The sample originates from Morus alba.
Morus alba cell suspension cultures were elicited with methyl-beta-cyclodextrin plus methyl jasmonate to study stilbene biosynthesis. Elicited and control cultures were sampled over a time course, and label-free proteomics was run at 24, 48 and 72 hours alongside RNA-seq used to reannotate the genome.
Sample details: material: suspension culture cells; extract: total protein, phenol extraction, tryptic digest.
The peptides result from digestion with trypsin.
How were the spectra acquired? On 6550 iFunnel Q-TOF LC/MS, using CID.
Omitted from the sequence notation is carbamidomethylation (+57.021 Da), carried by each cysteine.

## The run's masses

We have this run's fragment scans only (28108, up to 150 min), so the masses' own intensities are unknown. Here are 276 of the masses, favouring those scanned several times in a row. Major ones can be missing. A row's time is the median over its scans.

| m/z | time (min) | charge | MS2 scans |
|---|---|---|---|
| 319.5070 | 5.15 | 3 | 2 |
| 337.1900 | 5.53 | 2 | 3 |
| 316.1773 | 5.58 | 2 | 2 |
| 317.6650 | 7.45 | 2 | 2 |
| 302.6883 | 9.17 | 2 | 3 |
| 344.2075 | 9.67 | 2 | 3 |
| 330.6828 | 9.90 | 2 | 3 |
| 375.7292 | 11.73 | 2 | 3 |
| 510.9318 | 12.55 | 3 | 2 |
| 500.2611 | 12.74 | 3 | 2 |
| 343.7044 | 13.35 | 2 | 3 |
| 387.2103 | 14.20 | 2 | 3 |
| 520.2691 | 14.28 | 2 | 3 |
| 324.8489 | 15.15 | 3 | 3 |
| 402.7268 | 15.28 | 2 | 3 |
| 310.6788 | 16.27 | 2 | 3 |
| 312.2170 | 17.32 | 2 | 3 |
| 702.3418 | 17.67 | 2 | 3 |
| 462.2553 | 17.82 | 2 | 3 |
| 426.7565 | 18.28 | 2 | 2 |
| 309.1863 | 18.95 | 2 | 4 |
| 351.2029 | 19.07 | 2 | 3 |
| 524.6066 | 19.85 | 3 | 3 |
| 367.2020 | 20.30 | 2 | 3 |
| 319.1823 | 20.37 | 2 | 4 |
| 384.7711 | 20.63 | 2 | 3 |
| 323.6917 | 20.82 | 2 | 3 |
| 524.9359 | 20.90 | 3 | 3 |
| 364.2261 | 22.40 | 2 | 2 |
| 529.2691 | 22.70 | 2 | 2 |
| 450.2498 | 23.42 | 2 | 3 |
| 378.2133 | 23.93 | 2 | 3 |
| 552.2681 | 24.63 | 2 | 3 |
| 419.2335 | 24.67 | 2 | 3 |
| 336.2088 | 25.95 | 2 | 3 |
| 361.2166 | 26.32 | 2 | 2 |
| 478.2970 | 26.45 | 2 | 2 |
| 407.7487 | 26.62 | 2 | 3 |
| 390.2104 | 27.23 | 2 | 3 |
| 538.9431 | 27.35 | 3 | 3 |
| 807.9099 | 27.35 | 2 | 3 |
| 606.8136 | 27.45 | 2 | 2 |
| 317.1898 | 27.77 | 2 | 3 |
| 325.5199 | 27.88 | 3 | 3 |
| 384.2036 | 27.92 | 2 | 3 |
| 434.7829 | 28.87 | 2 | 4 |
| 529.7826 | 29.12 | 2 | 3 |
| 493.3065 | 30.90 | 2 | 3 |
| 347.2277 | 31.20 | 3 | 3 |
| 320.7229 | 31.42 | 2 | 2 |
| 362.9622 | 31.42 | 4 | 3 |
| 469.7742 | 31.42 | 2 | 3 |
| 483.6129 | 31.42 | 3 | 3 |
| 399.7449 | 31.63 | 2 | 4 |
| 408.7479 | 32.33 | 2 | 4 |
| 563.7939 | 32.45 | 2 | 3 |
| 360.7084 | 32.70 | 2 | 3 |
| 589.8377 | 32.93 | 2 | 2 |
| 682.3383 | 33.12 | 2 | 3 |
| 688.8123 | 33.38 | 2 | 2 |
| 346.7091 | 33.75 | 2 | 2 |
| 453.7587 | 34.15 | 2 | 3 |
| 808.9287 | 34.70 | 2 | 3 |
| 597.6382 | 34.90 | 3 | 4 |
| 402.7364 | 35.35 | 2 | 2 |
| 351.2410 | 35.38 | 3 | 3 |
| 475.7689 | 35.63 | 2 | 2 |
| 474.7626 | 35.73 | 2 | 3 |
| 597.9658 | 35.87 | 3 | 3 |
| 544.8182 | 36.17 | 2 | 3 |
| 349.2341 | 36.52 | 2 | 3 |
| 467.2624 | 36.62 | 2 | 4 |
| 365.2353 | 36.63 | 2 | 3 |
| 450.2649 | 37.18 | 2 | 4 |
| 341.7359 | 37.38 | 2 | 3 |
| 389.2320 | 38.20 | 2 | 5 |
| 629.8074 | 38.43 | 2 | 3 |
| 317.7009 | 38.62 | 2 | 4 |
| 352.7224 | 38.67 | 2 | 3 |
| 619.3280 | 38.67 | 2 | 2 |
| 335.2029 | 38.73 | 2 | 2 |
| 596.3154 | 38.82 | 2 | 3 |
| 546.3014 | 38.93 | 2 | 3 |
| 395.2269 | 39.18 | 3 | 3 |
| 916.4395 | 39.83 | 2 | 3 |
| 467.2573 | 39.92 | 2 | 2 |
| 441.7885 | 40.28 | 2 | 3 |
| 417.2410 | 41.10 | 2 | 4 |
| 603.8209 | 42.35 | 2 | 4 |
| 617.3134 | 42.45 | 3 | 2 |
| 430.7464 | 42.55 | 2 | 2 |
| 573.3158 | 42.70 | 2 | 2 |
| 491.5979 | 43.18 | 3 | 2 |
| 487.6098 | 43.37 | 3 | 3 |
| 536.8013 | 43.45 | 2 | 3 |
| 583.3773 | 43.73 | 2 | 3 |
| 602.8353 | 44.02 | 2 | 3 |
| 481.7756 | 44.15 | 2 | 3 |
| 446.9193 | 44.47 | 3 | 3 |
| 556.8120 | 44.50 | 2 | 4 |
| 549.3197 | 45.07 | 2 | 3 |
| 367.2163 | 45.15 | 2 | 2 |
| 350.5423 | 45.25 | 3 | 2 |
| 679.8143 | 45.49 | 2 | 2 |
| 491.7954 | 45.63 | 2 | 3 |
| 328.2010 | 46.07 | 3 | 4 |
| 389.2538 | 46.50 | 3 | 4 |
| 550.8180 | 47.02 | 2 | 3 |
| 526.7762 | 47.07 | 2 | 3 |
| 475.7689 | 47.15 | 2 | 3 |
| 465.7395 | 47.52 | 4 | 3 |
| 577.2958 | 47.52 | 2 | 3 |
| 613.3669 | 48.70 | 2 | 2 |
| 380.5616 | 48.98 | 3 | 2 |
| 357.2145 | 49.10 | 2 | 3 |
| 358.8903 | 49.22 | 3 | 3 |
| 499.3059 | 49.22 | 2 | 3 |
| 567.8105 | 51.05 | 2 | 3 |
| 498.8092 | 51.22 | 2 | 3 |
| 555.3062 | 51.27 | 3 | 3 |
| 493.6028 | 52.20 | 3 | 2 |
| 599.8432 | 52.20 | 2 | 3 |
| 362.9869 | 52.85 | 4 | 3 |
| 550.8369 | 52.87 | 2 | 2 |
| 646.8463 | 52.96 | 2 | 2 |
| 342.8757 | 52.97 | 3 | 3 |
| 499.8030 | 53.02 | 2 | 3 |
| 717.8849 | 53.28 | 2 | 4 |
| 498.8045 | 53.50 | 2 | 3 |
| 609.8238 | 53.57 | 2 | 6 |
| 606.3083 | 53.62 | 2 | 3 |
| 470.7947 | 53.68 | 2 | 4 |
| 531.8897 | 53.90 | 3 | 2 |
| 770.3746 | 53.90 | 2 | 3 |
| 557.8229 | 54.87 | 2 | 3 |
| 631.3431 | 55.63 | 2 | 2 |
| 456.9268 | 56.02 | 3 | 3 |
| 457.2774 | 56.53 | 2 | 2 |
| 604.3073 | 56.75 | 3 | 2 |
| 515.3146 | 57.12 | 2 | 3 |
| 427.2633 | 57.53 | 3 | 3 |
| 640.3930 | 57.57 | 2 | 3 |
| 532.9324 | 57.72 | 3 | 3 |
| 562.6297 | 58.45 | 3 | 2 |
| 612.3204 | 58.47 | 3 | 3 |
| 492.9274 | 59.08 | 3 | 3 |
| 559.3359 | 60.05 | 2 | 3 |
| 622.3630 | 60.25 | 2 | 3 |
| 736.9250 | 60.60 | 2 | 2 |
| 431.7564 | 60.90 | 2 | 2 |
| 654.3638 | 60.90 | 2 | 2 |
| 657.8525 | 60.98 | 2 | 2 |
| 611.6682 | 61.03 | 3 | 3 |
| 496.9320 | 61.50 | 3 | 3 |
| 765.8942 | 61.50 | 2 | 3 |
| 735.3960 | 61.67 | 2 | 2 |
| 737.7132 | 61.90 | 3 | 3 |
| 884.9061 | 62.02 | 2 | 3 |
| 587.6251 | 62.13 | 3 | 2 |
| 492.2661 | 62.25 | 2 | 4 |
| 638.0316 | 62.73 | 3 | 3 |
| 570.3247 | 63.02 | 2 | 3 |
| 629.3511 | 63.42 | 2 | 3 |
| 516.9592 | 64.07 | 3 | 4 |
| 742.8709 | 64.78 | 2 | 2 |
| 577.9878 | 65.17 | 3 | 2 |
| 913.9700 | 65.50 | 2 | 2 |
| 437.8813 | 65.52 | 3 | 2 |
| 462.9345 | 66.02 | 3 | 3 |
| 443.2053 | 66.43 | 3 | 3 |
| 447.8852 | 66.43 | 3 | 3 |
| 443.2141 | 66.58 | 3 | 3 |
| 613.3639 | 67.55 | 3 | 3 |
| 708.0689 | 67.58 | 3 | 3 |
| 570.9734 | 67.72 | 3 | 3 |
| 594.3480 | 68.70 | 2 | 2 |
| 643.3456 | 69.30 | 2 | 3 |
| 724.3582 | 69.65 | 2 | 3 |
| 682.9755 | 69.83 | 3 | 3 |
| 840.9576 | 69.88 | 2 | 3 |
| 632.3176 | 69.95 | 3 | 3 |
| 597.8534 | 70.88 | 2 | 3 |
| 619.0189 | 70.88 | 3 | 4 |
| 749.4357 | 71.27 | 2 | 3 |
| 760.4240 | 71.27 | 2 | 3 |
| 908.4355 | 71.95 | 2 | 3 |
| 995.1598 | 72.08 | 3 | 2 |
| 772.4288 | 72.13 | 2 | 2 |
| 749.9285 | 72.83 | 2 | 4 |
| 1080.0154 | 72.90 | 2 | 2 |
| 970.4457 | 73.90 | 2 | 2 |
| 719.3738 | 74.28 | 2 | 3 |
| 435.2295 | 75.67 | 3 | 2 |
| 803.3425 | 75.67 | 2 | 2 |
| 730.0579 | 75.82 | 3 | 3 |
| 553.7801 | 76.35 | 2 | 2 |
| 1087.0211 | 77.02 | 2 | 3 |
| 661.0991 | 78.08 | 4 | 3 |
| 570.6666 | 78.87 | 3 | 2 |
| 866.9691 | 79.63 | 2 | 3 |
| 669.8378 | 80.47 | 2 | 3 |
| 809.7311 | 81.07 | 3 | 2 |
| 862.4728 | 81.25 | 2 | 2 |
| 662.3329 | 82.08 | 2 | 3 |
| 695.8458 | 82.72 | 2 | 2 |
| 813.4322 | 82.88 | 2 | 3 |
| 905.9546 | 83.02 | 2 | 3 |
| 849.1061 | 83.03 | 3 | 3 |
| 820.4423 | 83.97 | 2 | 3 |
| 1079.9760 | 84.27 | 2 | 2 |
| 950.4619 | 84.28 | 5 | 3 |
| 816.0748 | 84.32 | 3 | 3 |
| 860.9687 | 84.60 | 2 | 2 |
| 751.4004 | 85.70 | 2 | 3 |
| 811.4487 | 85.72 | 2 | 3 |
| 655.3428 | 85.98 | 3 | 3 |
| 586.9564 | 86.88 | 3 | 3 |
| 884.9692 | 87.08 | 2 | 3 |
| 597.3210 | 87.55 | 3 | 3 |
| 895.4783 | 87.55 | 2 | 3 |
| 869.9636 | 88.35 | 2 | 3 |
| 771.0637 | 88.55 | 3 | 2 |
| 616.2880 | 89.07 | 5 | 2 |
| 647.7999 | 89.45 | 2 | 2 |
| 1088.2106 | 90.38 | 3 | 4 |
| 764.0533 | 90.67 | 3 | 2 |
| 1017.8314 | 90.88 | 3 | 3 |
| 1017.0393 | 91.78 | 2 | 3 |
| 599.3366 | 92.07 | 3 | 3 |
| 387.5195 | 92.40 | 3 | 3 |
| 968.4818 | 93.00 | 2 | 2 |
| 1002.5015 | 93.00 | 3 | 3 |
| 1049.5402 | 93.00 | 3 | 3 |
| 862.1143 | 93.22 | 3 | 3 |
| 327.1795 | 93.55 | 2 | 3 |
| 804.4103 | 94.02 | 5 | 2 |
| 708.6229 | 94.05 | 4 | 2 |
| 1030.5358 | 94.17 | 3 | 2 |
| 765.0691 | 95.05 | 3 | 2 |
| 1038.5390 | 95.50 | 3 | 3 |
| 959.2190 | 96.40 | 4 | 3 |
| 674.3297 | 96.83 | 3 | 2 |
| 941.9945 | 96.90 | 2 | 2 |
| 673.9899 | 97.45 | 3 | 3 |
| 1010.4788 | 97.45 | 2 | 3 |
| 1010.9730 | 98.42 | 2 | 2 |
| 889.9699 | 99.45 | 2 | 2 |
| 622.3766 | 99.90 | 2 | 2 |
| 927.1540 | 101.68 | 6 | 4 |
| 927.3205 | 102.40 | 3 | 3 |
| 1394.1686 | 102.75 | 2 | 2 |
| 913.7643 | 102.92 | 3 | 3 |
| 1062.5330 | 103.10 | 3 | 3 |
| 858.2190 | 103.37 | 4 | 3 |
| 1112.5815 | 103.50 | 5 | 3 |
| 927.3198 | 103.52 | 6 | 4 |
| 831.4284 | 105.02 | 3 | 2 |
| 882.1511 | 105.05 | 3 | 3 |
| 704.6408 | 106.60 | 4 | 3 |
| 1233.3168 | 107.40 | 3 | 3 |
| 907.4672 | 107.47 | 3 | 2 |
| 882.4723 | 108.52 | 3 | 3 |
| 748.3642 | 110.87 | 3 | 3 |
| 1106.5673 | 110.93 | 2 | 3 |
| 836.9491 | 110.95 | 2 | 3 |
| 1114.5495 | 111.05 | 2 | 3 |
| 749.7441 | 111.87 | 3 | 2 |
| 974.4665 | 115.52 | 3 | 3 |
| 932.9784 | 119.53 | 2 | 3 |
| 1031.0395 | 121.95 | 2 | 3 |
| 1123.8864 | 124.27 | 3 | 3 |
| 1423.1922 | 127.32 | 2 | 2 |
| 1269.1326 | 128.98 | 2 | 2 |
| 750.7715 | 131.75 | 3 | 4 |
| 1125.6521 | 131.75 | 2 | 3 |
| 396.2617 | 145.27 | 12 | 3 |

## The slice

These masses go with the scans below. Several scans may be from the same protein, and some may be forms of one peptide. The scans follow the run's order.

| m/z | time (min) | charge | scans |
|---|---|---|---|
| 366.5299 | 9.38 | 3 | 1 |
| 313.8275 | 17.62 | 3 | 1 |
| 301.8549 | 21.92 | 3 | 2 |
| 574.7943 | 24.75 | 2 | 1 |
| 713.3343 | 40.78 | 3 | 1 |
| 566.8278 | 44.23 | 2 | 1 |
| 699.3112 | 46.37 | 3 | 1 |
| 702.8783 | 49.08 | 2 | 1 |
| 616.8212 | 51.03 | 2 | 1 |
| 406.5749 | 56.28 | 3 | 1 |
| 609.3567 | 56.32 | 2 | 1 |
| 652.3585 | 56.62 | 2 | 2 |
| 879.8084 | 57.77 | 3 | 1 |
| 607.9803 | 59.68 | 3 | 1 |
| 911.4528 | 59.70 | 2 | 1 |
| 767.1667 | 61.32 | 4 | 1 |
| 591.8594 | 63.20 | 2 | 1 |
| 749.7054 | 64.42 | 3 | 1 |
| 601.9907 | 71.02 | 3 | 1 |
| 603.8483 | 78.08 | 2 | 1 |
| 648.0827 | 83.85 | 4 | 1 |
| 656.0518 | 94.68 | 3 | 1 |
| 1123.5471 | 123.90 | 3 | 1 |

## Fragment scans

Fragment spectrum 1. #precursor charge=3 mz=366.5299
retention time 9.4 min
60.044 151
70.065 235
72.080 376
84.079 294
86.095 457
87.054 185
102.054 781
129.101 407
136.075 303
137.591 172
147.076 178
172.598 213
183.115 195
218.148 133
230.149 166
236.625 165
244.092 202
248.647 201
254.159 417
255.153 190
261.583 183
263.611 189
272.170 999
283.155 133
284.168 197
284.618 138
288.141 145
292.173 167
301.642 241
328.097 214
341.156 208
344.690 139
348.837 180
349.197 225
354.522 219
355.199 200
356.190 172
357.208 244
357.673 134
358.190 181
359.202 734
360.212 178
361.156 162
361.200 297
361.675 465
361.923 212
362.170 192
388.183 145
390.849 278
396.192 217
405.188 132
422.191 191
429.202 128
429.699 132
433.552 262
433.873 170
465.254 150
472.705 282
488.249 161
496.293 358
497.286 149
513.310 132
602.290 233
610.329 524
Call: RPLENESPR, confident
Peak assignments:
  60.044 imm S
  70.065 imm P
  86.095 imm L/I
  87.054 imm N
  102.054 imm E
  248.647 b4^2+
  254.159 b2
  272.170 y2
  359.202 y3
  361.675 b6-17^2+
  405.188 b7-17^2+
  488.249 y4
  496.293 b4
  602.290 y5
  610.329 b5

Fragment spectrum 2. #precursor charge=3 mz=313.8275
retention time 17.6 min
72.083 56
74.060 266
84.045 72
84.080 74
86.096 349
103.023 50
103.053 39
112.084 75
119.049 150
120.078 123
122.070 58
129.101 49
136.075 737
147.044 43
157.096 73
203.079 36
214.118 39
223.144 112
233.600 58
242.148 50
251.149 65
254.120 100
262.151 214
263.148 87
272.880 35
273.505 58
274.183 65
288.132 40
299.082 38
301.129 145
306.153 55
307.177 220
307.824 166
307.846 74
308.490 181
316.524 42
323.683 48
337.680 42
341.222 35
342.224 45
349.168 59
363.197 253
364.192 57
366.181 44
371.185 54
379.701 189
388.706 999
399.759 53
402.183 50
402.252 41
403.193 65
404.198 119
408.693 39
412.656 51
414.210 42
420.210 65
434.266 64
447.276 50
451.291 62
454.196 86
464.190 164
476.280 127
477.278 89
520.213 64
Call: YYHLTSR, confident
Peak assignments:
  74.060 imm T
  86.096 imm L/I
  136.075 imm Y
  251.149 int. HL
  262.151 y2
  301.129 int. YH
  307.177 y5^2+
  307.824 parent-18^3+
  363.197 y3
  379.701 y6-18^2+
  388.706 y6^2+
  414.210 int. YHL
  464.190 b3
  476.280 y4

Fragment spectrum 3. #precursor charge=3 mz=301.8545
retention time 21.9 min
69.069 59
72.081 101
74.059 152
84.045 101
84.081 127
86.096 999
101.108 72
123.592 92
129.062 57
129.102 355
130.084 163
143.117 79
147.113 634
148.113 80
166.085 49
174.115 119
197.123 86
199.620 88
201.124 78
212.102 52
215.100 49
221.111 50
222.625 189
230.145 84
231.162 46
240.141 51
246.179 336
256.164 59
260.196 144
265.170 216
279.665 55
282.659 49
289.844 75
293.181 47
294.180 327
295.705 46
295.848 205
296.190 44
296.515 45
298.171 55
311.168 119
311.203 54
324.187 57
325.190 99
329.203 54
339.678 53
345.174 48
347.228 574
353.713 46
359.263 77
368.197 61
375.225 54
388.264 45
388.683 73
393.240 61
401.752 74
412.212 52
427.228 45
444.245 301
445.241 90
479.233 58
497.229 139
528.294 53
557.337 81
Call: TKVDITVK, fairly confident
Peak assignments:
  72.081 imm V
  74.059 y1^2+
  84.081 imm K-17
  86.096 imm L/I
  101.108 imm K
  123.592 y2^2+
  129.102 y1-18
  130.084 y1-17
  147.113 y1
  174.115 y3^2+
  201.124 int. TV
  215.100 int. VD
  222.625 b4^2+
  230.145 b2
  246.179 y2
  279.665 y5-17^2+
  295.848 parent-18^3+
  311.203 b3-18
  347.228 y3
  393.240 y7-17^2+
  401.752 y7^2+
  444.245 b4
  557.337 b5

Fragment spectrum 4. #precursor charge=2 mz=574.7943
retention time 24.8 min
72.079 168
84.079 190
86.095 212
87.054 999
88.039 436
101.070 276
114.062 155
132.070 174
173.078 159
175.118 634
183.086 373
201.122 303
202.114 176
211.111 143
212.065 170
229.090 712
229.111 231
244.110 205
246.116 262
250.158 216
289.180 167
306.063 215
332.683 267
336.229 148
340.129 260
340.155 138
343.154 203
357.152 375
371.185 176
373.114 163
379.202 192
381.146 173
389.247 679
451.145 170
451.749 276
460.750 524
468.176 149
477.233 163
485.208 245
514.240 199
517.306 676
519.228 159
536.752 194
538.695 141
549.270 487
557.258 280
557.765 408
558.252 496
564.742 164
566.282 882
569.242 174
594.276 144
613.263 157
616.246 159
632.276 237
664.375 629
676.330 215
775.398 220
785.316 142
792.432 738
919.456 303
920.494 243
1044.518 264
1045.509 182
Call: NNQQFQTLR, confident
Peak assignments:
  86.095 imm L/I
  87.054 a1
  101.070 imm Q
  175.118 y1
  212.065 b2-17
  229.090 b2
  357.152 b3
  389.247 y3
  460.750 y7^2+
  485.208 b4
  517.306 y4
  566.282 parent-17^2+
  632.276 b5
  664.375 y5
  775.398 y6-17
  792.432 y6
  920.494 y7

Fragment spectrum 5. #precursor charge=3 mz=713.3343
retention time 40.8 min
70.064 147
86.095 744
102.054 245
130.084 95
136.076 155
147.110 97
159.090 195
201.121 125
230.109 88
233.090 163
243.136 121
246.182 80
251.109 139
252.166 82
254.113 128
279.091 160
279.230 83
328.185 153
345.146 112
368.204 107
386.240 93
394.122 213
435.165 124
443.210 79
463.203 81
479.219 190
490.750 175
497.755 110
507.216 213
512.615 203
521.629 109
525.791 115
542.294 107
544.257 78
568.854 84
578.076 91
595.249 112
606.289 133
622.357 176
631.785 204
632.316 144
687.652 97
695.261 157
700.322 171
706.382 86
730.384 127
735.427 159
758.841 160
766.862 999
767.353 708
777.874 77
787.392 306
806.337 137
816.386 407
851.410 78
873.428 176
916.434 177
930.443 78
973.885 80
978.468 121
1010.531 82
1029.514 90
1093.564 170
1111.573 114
Call: unknown

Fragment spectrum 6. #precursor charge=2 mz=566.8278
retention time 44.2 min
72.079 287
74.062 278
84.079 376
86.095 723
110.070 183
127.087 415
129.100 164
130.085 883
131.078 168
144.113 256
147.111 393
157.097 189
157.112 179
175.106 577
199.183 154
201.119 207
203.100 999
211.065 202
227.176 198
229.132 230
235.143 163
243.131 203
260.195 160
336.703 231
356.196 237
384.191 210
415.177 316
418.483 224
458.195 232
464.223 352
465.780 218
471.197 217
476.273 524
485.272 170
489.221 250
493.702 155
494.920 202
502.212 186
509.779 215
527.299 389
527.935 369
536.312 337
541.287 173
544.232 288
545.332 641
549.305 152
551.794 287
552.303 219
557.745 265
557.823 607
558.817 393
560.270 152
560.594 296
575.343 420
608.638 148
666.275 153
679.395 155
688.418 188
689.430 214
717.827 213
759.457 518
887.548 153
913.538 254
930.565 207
Call: TTK[Carbamyl]ALVSELK, fairly confident
Peak assignments:
  72.079 imm V
  74.062 a1
  84.079 imm K-17
  86.095 imm L/I
  129.100 y1-18
  130.085 y1-17
  147.111 y1
  175.106 a2
  203.100 b2
  243.131 int. EL
  260.195 y2
  356.196 b3-18
  465.780 y8^2+
  476.273 y4
  485.272 b9-17^2+
  541.287 b5-17
  557.823 parent-18^2+
  575.343 y5
  688.418 y6
  759.457 y7
  913.538 y8-17
  930.565 y8

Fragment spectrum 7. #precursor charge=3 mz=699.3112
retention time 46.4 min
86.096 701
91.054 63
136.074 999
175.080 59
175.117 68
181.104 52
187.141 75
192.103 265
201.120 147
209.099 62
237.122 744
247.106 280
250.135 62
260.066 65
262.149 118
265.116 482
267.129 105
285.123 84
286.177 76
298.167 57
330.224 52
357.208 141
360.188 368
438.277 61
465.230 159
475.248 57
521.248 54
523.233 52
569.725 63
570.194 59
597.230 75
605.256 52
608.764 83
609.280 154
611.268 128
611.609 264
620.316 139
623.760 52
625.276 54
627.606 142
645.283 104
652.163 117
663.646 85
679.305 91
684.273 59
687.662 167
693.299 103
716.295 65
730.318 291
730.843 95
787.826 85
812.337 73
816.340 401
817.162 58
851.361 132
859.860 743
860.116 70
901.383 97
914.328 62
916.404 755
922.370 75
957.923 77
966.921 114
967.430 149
Call: YTISGDGGEAHSDWVSCVR, confident
Peak assignments:
  86.096 imm L/I
  136.074 imm Y
  175.117 y1
  201.120 int. IS
  209.099 y3-17^2+
  237.122 a2
  247.106 b2-18
  265.116 b2
  360.188 b3-18
  465.230 b4
  521.248 y4
  611.268 y17^3+
  620.316 y5
  693.299 parent-18^3+
  730.318 y13^2+
  787.826 y14^2+
  816.340 y15^2+
  859.860 y16^2+
  916.404 y17^2+
  957.923 y18-18^2+
  966.921 y18^2+
  967.430 y18^2+ iso1

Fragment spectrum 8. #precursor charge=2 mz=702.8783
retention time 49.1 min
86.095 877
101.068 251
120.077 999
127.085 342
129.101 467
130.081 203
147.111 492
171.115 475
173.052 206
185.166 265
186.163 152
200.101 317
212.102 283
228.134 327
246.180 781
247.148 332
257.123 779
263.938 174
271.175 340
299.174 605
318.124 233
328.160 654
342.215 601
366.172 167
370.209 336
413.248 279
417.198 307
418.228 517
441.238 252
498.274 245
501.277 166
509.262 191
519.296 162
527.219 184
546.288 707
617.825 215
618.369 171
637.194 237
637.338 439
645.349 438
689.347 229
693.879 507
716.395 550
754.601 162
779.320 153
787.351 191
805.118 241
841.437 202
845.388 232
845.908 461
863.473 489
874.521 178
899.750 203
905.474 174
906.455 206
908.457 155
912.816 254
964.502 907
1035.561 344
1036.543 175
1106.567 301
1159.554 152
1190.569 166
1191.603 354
Call: IGGAAATFAVGAGDVK, confident
Peak assignments:
  86.095 imm L/I
  129.101 y1-18
  147.111 y1
  171.115 b2
  200.101 int. GAA
  228.134 b3
  246.180 y2
  257.123 int. GGAA
  271.175 a4
  299.174 b4
  342.215 a5
  370.209 b5
  413.248 a6
  418.228 y4
  441.238 b6
  509.262 y11-18^2+
  546.288 y6
  617.825 y14^2+
  637.338 y15-18^2+
  645.349 y7
  693.879 parent-18^2+
  716.395 y8
  863.473 y9
  964.502 y10
  1035.561 y11
  1106.567 y12
  1159.554 b14

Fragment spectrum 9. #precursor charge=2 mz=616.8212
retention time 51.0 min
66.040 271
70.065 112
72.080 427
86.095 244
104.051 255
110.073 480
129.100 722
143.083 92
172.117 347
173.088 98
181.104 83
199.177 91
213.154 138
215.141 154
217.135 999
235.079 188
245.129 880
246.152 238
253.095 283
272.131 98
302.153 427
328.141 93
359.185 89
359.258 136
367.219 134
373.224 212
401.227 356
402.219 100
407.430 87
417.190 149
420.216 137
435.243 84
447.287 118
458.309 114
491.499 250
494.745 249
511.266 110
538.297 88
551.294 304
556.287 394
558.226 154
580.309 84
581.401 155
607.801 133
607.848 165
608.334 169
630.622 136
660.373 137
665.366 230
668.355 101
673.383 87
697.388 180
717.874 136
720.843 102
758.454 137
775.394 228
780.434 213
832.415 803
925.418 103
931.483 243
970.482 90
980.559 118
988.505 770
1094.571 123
Call: MLGVGDSDLVAR, confident
Peak assignments:
  72.080 imm V
  86.095 imm L/I
  104.051 imm M
  217.135 a2
  245.129 b2
  246.152 y2
  302.153 b3
  373.224 a4
  401.227 b4
  458.309 y4
  551.294 y11^2+
  660.373 y6
  775.394 y7
  832.415 y8
  931.483 y9
  970.482 y10-18
  988.505 y10

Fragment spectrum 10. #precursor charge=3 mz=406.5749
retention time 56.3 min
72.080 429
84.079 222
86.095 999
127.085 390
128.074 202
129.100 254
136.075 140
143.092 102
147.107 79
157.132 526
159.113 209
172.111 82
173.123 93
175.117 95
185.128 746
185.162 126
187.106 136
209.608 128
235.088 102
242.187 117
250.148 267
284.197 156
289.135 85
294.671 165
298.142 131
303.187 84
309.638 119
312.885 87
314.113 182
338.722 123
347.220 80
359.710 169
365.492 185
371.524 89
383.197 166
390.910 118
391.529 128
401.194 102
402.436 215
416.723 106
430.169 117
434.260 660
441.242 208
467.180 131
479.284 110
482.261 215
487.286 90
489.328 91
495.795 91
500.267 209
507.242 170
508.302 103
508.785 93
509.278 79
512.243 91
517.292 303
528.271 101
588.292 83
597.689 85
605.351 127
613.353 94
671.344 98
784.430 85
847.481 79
Call: ALVSELK[Carbamyl]SISK, fairly confident
Peak assignments:
  72.080 imm V
  84.079 imm K-17
  86.095 imm L/I
  157.132 a2
  159.113 int. VS-28
  185.128 b2
  187.106 int. VS
  284.197 b3
  294.671 y5-17^2+
  303.187 y5^2+
  434.260 y4
  482.261 b5-18
  500.267 b5
  508.302 y9-18^2+
  508.785 y9-17^2+
  517.292 y9^2+
  605.351 y5
  613.353 b6
  847.481 y7

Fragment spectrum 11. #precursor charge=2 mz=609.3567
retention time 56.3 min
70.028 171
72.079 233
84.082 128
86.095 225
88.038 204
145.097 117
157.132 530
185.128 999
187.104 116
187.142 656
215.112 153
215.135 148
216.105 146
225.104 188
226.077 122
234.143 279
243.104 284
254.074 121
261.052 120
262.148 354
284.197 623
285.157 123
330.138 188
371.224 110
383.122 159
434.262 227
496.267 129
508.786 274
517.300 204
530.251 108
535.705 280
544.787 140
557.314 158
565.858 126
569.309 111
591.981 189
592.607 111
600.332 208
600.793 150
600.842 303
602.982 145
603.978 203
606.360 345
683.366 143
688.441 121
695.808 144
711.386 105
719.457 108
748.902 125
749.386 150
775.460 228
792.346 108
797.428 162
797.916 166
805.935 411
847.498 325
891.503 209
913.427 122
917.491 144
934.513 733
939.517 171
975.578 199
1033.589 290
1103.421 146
The same neutral mass as scan 10, at another charge and at about the same time. Shared peaks include scan 10's b2, b3, y4, y7 and y9^2+.
Call: ALVSELK[Carbamyl]SISK, fairly confident
Peak assignments:
  72.079 imm V
  84.082 imm K-17
  86.095 imm L/I
  157.132 a2
  185.128 b2
  234.143 y2
  284.197 b3
  371.224 b4
  434.262 y4
  508.786 y9-17^2+
  517.300 y9^2+
  600.842 parent-17^2+
  847.498 y7
  917.491 y8-17
  934.513 y8
  1033.589 y9

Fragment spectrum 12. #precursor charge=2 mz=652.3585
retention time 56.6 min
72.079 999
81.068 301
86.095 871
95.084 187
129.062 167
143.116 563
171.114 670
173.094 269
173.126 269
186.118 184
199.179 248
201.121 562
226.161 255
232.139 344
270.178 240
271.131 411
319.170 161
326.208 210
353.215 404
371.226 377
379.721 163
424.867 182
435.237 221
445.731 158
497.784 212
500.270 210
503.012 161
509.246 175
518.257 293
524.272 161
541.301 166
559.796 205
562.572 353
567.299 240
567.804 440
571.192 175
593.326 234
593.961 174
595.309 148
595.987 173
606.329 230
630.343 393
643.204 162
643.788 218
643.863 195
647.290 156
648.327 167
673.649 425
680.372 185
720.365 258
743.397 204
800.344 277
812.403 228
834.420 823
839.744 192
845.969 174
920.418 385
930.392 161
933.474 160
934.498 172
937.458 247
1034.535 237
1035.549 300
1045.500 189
Call: GIVTVNNFNIGR, confident
Peak assignments:
  72.079 imm V
  86.095 imm L/I
  143.116 a2
  171.114 b2
  232.139 y2
  270.178 b3
  353.215 b4-18
  371.226 b4
  509.246 y9-17^2+
  567.299 y10^2+
  606.329 y5
  680.372 b7-18
  720.365 y6
  834.420 y7
  933.474 y8
  1034.535 y9

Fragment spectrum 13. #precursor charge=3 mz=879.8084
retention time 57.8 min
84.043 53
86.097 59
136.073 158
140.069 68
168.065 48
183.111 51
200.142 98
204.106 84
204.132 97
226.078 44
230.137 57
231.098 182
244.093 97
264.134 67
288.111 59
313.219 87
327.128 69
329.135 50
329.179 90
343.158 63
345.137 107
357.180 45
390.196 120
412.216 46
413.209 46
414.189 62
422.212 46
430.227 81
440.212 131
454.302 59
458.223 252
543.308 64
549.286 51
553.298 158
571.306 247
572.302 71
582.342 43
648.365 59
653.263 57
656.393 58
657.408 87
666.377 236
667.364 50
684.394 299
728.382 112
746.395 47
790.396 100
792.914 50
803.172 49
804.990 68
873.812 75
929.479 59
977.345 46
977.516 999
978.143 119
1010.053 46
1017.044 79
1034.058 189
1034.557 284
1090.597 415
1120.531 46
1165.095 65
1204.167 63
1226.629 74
Call: TEGGILLPTTAQTKPQGGEVVAVGEGK, fairly confident
Peak assignments:
  84.043 imm E-18
  86.097 imm L/I
  204.132 y2
  231.098 b2
  244.093 int. EGG
  327.128 b4-18
  343.158 int. GGEV
  345.137 b4
  390.196 y4
  430.227 a5
  440.212 b5-18
  458.223 b5
  543.308 a6
  553.298 b6-18
  571.306 b6
  656.393 a7
  666.377 b7-18
  684.394 b7
  728.382 y15^2+
  746.395 b15-17^2+
  873.812 parent-18^3+
  977.516 y20^2+
  1034.058 y21^2+
  1034.557 y21^2+ iso1
  1090.597 y22^2+
  1204.167 y25^2+
  1226.629 y13

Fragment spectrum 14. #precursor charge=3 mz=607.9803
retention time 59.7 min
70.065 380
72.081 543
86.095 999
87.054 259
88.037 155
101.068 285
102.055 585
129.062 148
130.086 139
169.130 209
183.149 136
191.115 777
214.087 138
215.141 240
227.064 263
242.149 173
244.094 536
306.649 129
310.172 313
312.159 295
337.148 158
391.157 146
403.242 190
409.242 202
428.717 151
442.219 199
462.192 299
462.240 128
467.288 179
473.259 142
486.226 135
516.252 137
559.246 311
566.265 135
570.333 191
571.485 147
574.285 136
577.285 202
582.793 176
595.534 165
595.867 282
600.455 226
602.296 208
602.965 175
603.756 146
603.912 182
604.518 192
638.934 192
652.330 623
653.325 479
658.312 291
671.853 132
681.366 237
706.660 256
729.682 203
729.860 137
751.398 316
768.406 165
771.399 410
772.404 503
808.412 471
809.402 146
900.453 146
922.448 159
Call: AFQDPVLENGVDAGVYK, fairly confident
Peak assignments:
  70.065 imm P
  72.081 imm V
  86.095 imm L/I
  87.054 imm N
  88.037 imm D
  101.068 imm Q
  102.055 imm E
  130.086 y1-17
  191.115 a2
  310.172 y2
  391.157 int. FQD
  409.242 y3
  462.192 b4
  559.246 b5
  574.285 y11-17^2+
  582.793 y11^2+
  602.296 parent-17^3+
  652.330 y6
  658.312 b6
  671.853 y13-18^2+
  729.860 y14-17^2+
  751.398 y7
  771.399 b7
  808.412 y8
  900.453 b8
  922.448 y9

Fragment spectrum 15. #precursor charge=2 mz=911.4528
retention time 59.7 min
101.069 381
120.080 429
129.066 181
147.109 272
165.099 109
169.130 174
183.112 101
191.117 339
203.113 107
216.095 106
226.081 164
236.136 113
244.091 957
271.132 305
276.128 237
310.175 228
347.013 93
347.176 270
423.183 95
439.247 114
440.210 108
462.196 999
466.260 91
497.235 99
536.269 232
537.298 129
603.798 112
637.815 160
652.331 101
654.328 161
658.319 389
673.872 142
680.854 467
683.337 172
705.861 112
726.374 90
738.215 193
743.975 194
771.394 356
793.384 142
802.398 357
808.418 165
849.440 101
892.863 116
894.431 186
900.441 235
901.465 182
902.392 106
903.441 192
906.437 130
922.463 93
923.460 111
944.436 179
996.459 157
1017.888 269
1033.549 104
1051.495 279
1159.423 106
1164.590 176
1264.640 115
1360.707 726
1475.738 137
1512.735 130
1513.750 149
Same neutral mass as scan 14, in a different charge state and at about the same time. Recurring here: that scan's b4, b6, b7, b8, y2, y6, y8 and y9.
Call: AFQDPVLENGVDAGVYK, confident
Peak assignments:
  101.069 imm Q
  120.080 imm F
  129.066 int. AG
  191.117 a2
  216.095 int. QD-28
  244.091 int. QD
  310.175 y2
  347.176 b3
  440.210 int. QDPV
  462.196 b4
  466.260 y4
  537.298 y5
  652.331 y6
  658.319 b6
  680.854 y13^2+
  771.394 b7
  793.384 y15-18^2+
  802.398 y15^2+
  808.418 y8
  900.441 b8
  922.463 y9
  996.459 b9-18
  1051.495 y10
  1164.590 y11
  1360.707 y13
  1475.738 y14
  1512.735 b15
  1513.750 b15 iso1

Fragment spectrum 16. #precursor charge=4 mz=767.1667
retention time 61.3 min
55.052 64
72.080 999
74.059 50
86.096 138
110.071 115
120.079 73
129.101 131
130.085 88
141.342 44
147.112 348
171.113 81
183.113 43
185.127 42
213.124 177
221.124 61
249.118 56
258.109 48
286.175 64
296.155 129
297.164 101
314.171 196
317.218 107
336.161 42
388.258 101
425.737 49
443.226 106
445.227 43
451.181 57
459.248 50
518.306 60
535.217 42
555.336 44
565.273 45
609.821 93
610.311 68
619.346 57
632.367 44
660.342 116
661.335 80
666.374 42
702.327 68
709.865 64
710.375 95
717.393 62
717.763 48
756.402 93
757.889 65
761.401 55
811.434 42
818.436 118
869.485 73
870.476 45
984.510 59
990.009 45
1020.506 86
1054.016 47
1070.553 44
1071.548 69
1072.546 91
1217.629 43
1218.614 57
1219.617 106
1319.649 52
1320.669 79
Call: TEGGILLPTTAQTKPQGGEVVAVGEGK[Carbamyl]TVGK, doubtful
Peak assignments:
  72.080 imm V
  74.059 y1^2+
  86.096 imm L/I
  129.101 y1-18
  130.085 y1-17
  147.112 y1
  286.175 y3-17
  459.248 y9^2+
  632.367 y6
  666.374 b7-18
  761.401 y7
  818.436 y8
  990.009 b20^2+
  1070.553 y11-17
  1217.629 b25^2+

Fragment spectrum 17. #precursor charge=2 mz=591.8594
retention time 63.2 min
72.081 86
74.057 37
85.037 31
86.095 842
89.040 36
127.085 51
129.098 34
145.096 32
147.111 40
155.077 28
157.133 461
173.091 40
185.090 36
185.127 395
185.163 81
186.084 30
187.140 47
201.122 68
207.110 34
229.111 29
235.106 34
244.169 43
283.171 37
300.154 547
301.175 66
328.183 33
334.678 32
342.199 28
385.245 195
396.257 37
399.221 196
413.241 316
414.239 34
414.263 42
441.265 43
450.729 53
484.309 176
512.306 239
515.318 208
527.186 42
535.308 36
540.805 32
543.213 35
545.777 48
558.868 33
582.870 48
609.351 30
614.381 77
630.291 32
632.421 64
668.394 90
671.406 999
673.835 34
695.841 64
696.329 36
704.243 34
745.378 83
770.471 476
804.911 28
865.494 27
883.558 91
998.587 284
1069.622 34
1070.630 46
Call: LADLVGVTLGPK, confident
Peak assignments:
  72.081 imm V
  86.095 imm L/I
  147.111 y1
  157.133 a2
  185.127 b2
  201.122 int. VT
  300.154 b3
  328.183 int. DLV
  385.245 a4
  396.257 y4-18
  399.221 int. ADLV
  413.241 b4
  414.263 y4
  484.309 a5
  512.306 b5
  515.318 y5
  535.308 y11^2+
  614.381 y6
  668.394 b7
  671.406 y7
  770.471 y8
  883.558 y9
  998.587 y10
  1069.622 y11

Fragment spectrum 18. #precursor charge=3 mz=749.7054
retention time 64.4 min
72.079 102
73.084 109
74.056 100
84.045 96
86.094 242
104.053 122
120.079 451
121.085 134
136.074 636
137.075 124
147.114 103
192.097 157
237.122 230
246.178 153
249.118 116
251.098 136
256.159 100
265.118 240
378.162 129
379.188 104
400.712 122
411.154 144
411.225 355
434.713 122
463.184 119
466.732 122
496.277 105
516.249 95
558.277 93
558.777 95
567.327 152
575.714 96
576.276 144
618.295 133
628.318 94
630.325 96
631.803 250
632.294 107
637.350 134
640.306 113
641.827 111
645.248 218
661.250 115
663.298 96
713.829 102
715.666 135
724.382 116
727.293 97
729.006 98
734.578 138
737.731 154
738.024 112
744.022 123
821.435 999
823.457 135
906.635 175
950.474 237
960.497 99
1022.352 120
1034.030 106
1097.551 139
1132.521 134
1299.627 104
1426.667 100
Call: unknown

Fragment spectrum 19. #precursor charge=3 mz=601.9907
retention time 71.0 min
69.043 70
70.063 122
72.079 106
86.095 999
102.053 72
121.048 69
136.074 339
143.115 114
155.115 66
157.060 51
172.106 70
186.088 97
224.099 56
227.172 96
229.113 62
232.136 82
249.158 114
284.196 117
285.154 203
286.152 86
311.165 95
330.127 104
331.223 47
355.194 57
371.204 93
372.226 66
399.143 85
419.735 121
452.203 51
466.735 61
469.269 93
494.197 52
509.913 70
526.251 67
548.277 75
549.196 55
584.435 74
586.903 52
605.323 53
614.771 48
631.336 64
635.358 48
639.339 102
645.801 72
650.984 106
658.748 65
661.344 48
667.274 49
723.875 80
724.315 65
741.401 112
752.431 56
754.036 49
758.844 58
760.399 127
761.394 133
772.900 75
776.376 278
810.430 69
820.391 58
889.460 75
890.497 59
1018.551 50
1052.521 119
Call: NAVPGSILYLDGNLETK, fairly confident
Peak assignments:
  70.063 imm P
  72.079 imm V
  86.095 imm L/I
  102.053 imm E
  136.074 imm Y
  186.088 b2
  285.154 b3
  355.194 int. PGSI
  631.336 y11-17^2+
  639.339 b7
  661.344 y6
  752.431 b8
  760.399 y14^2+
  776.376 y7
  889.460 y8
  1052.521 y9

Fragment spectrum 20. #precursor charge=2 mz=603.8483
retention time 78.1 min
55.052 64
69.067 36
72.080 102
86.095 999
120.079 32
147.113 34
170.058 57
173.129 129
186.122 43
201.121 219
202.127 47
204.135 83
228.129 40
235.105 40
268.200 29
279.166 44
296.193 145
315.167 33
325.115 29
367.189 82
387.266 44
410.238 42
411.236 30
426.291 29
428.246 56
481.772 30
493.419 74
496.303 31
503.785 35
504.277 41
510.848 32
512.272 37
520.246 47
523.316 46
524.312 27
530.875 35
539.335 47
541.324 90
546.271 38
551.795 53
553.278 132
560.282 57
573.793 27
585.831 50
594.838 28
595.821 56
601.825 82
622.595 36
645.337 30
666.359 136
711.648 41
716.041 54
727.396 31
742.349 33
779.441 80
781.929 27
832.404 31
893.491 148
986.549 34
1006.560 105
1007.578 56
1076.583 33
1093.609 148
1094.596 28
Call: ISINLIWYGK, confident
Peak assignments:
  86.095 imm L/I
  147.113 y1
  173.129 a2
  186.122 y2-18
  201.121 b2
  204.135 y2
  296.193 b3-18
  315.167 int. SIN
  410.238 b4-18
  428.246 b4
  503.785 y8^2+
  523.316 b5-18
  524.312 b5-17
  541.324 b5
  553.278 y4
  594.838 parent-18^2+
  666.359 y5
  779.441 y6
  893.491 y7
  986.549 b8-17
  1006.560 y8
  1076.583 y9-17
  1093.609 y9

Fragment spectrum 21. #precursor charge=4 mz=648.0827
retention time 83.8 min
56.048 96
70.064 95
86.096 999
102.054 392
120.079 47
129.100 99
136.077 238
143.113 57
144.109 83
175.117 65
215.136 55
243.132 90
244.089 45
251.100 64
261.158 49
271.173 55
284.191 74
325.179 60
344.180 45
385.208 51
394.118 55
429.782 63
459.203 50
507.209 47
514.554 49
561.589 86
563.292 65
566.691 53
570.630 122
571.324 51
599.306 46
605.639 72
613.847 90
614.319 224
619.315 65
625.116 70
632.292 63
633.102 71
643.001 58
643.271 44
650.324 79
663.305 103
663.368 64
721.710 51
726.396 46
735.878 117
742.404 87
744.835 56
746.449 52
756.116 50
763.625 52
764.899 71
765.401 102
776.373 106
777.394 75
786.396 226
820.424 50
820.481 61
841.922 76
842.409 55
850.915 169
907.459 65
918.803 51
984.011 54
Call: YDDIVGILETDDVK[Carbamyl]DLKPLNDR, doubtful / YDDIVGILETDDVKDLK[Carbamyl]PLNDR, doubtful
These differ only in where the modification sits.
Peak assignments for the leading candidate:
  70.064 imm P
  86.096 imm L/I
  102.054 imm E
  136.077 imm Y
  175.117 y1
  215.136 int. LE-28
  243.132 int. LE
  251.100 a2
  271.173 int. VK[Carbamyl]
  344.180 int. LET
  385.208 int. DIVG
  394.118 b3
  459.203 int. LETD
  507.209 b4
  571.324 y9^2+
  614.319 y5
  643.001 y16^3+
  735.878 y12^2+
  742.404 y6
  776.373 b7
  777.394 y13-18^2+
  786.396 y13^2+
  841.922 y14-18^2+
  842.409 y14-17^2+
  850.915 y14^2+
  907.459 y15^2+
  984.011 y17-17^2+

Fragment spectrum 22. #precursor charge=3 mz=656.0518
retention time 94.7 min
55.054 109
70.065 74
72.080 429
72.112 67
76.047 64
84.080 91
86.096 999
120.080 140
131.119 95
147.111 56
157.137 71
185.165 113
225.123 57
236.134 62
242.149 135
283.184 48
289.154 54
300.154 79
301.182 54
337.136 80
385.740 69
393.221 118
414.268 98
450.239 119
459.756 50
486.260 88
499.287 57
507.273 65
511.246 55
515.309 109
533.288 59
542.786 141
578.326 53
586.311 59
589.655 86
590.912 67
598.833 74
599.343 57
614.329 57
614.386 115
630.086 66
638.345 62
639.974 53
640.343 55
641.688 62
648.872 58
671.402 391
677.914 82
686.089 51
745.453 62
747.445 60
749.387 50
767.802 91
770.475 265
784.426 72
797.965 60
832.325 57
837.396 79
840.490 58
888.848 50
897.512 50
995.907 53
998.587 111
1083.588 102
Relative to scan 17, the neutral mass is about 783.43 Da heavier. Shared peaks include that scan's y1, y4, y5, y6, y7, y8 and y10. Shifted by that mass: scan 17's b3 to 1083.588 (b10 here).
Call: LQTGVNK[Carbamyl]LADLVGVTLGPK, fairly confident
Peak assignments:
  70.065 imm P
  72.080 imm V
  84.080 imm K-17
  86.096 imm L/I
  147.111 y1
  225.123 b2-17
  242.149 b2
  300.154 int. LAD
  301.182 y3
  385.740 y8^2+
  414.268 y4
  499.287 b5
  515.309 y5
  533.288 b10-18^2+
  598.833 b11^2+
  614.386 y6
  671.402 y7
  770.475 y8
  784.426 b7
  897.512 b8
  998.587 y10
  1083.588 b10

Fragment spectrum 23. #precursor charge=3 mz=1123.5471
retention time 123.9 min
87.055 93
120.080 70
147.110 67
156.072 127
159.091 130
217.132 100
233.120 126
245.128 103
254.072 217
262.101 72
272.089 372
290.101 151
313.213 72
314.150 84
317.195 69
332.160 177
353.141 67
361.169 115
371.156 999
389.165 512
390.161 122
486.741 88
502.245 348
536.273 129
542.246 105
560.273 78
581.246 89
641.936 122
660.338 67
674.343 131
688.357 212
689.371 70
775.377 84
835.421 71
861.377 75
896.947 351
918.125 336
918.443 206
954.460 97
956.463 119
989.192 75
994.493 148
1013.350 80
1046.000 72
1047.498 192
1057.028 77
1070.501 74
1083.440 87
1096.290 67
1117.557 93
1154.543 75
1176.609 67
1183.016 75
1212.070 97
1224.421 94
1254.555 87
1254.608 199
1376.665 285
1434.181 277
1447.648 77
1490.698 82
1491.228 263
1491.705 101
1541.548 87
Call: unknown

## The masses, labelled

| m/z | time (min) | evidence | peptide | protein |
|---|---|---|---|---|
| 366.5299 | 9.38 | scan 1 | RPLENESPR | Single-stranded DNA-binding protein (W9SGS7) |
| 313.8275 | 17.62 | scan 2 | YYHLTSR | Protein EXORDIUM (W9R7W8) |
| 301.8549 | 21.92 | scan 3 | TKVDITVK | 20 kDa chaperonin, chloroplastic (W9R4V1) |
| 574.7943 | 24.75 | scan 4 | NNQQFQTLR | Ubiquitin receptor RAD23 (W9SKK2) |
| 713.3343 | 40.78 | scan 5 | unassigned | - |
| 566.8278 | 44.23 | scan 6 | TTK[Carbamyl]ALVSELK | RuBisCO large subunit-binding protein subunit beta (W9QWD3) |
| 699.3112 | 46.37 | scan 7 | YTISGDGGEAHSDWVSCVR | RACK1-like protein (A0A192GQJ1) |
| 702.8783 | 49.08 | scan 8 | IGGAAATFAVGAGDVK | Outer envelope pore protein 24 (W9SHG8) |
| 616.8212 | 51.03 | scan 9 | MLGVGDSDLVAR | phosphoribosylaminoimidazole carboxylase (W9RQT0) |
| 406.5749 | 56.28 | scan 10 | ALVSELK[Carbamyl]SISK | RuBisCO large subunit-binding protein subunit beta (W9QWD3) |
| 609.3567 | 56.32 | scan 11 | ALVSELK[Carbamyl]SISK | RuBisCO large subunit-binding protein subunit beta (W9QWD3) |
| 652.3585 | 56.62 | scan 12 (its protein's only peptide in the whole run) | GIVTVNNFNIGR | Beta-galactosidase (W9SI43) (rests on one peptide) |
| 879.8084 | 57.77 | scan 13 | TEGGILLPTTAQTKPQGGEVVAVGEGK | 20 kDa chaperonin, chloroplastic (W9R4V1) |
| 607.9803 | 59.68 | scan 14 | AFQDPVLENGVDAGVYK | Single-stranded DNA-binding protein (W9SGS7) |
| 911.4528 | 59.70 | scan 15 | AFQDPVLENGVDAGVYK | Single-stranded DNA-binding protein (W9SGS7) |
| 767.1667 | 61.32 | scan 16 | TEGGILLPTTAQTKPQGGEVVAVGEGK[Carbamyl]TVGK (only a guess) | 20 kDa chaperonin, chloroplastic (W9R4V1), if the peptide is right |
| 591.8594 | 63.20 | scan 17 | LADLVGVTLGPK | RuBisCO large subunit-binding protein subunit beta (W9QWD3) |
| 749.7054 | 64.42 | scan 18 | unassigned | - |
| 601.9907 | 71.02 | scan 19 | NAVPGSILYLDGNLETK | Single-stranded DNA-binding protein (W9SGS7) |
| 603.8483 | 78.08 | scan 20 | ISINLIWYGK | Protein EXORDIUM (W9R7W8) |
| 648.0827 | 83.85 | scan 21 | YDDIVGILETDDVK[Carbamyl]DLKPLNDR (only a guess) | 20 kDa chaperonin, chloroplastic (W9R4V1), if the peptide is right |
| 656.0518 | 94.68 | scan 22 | LQTGVNK[Carbamyl]LADLVGVTLGPK | RuBisCO large subunit-binding protein subunit beta (W9QWD3) |
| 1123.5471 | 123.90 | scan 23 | unassigned | - |

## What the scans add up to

- Scans 1, 14, 15 and 19: 3 peptides of Single-stranded DNA-binding protein (L484_022283, W9SGS7, Morus notabilis). These scans cover residues 74-90, 127-135 and 162-178 of its 226 residues.
- Scans 2 and 20: 2 peptides of Protein EXORDIUM (L484_012731, W9R7W8, Morus notabilis). These scans cover residues 48-57 and 96-102 of its 316 residues.
- Scans 3 and 13: 2 peptides of 20 kDa chaperonin, chloroplastic (L484_004086, W9R4V1, Morus notabilis). These scans cover residues 82-108 and 113-120 of its 255 residues. Scans 16 and 21 may belong here too.
- Scans 6, 10, 11, 17 and 22: 4 peptides of RuBisCO large subunit-binding protein subunit beta (L484_002945, W9QWD3, Morus notabilis). These scans cover residues 74-92 and 181-194 of its 769 residues.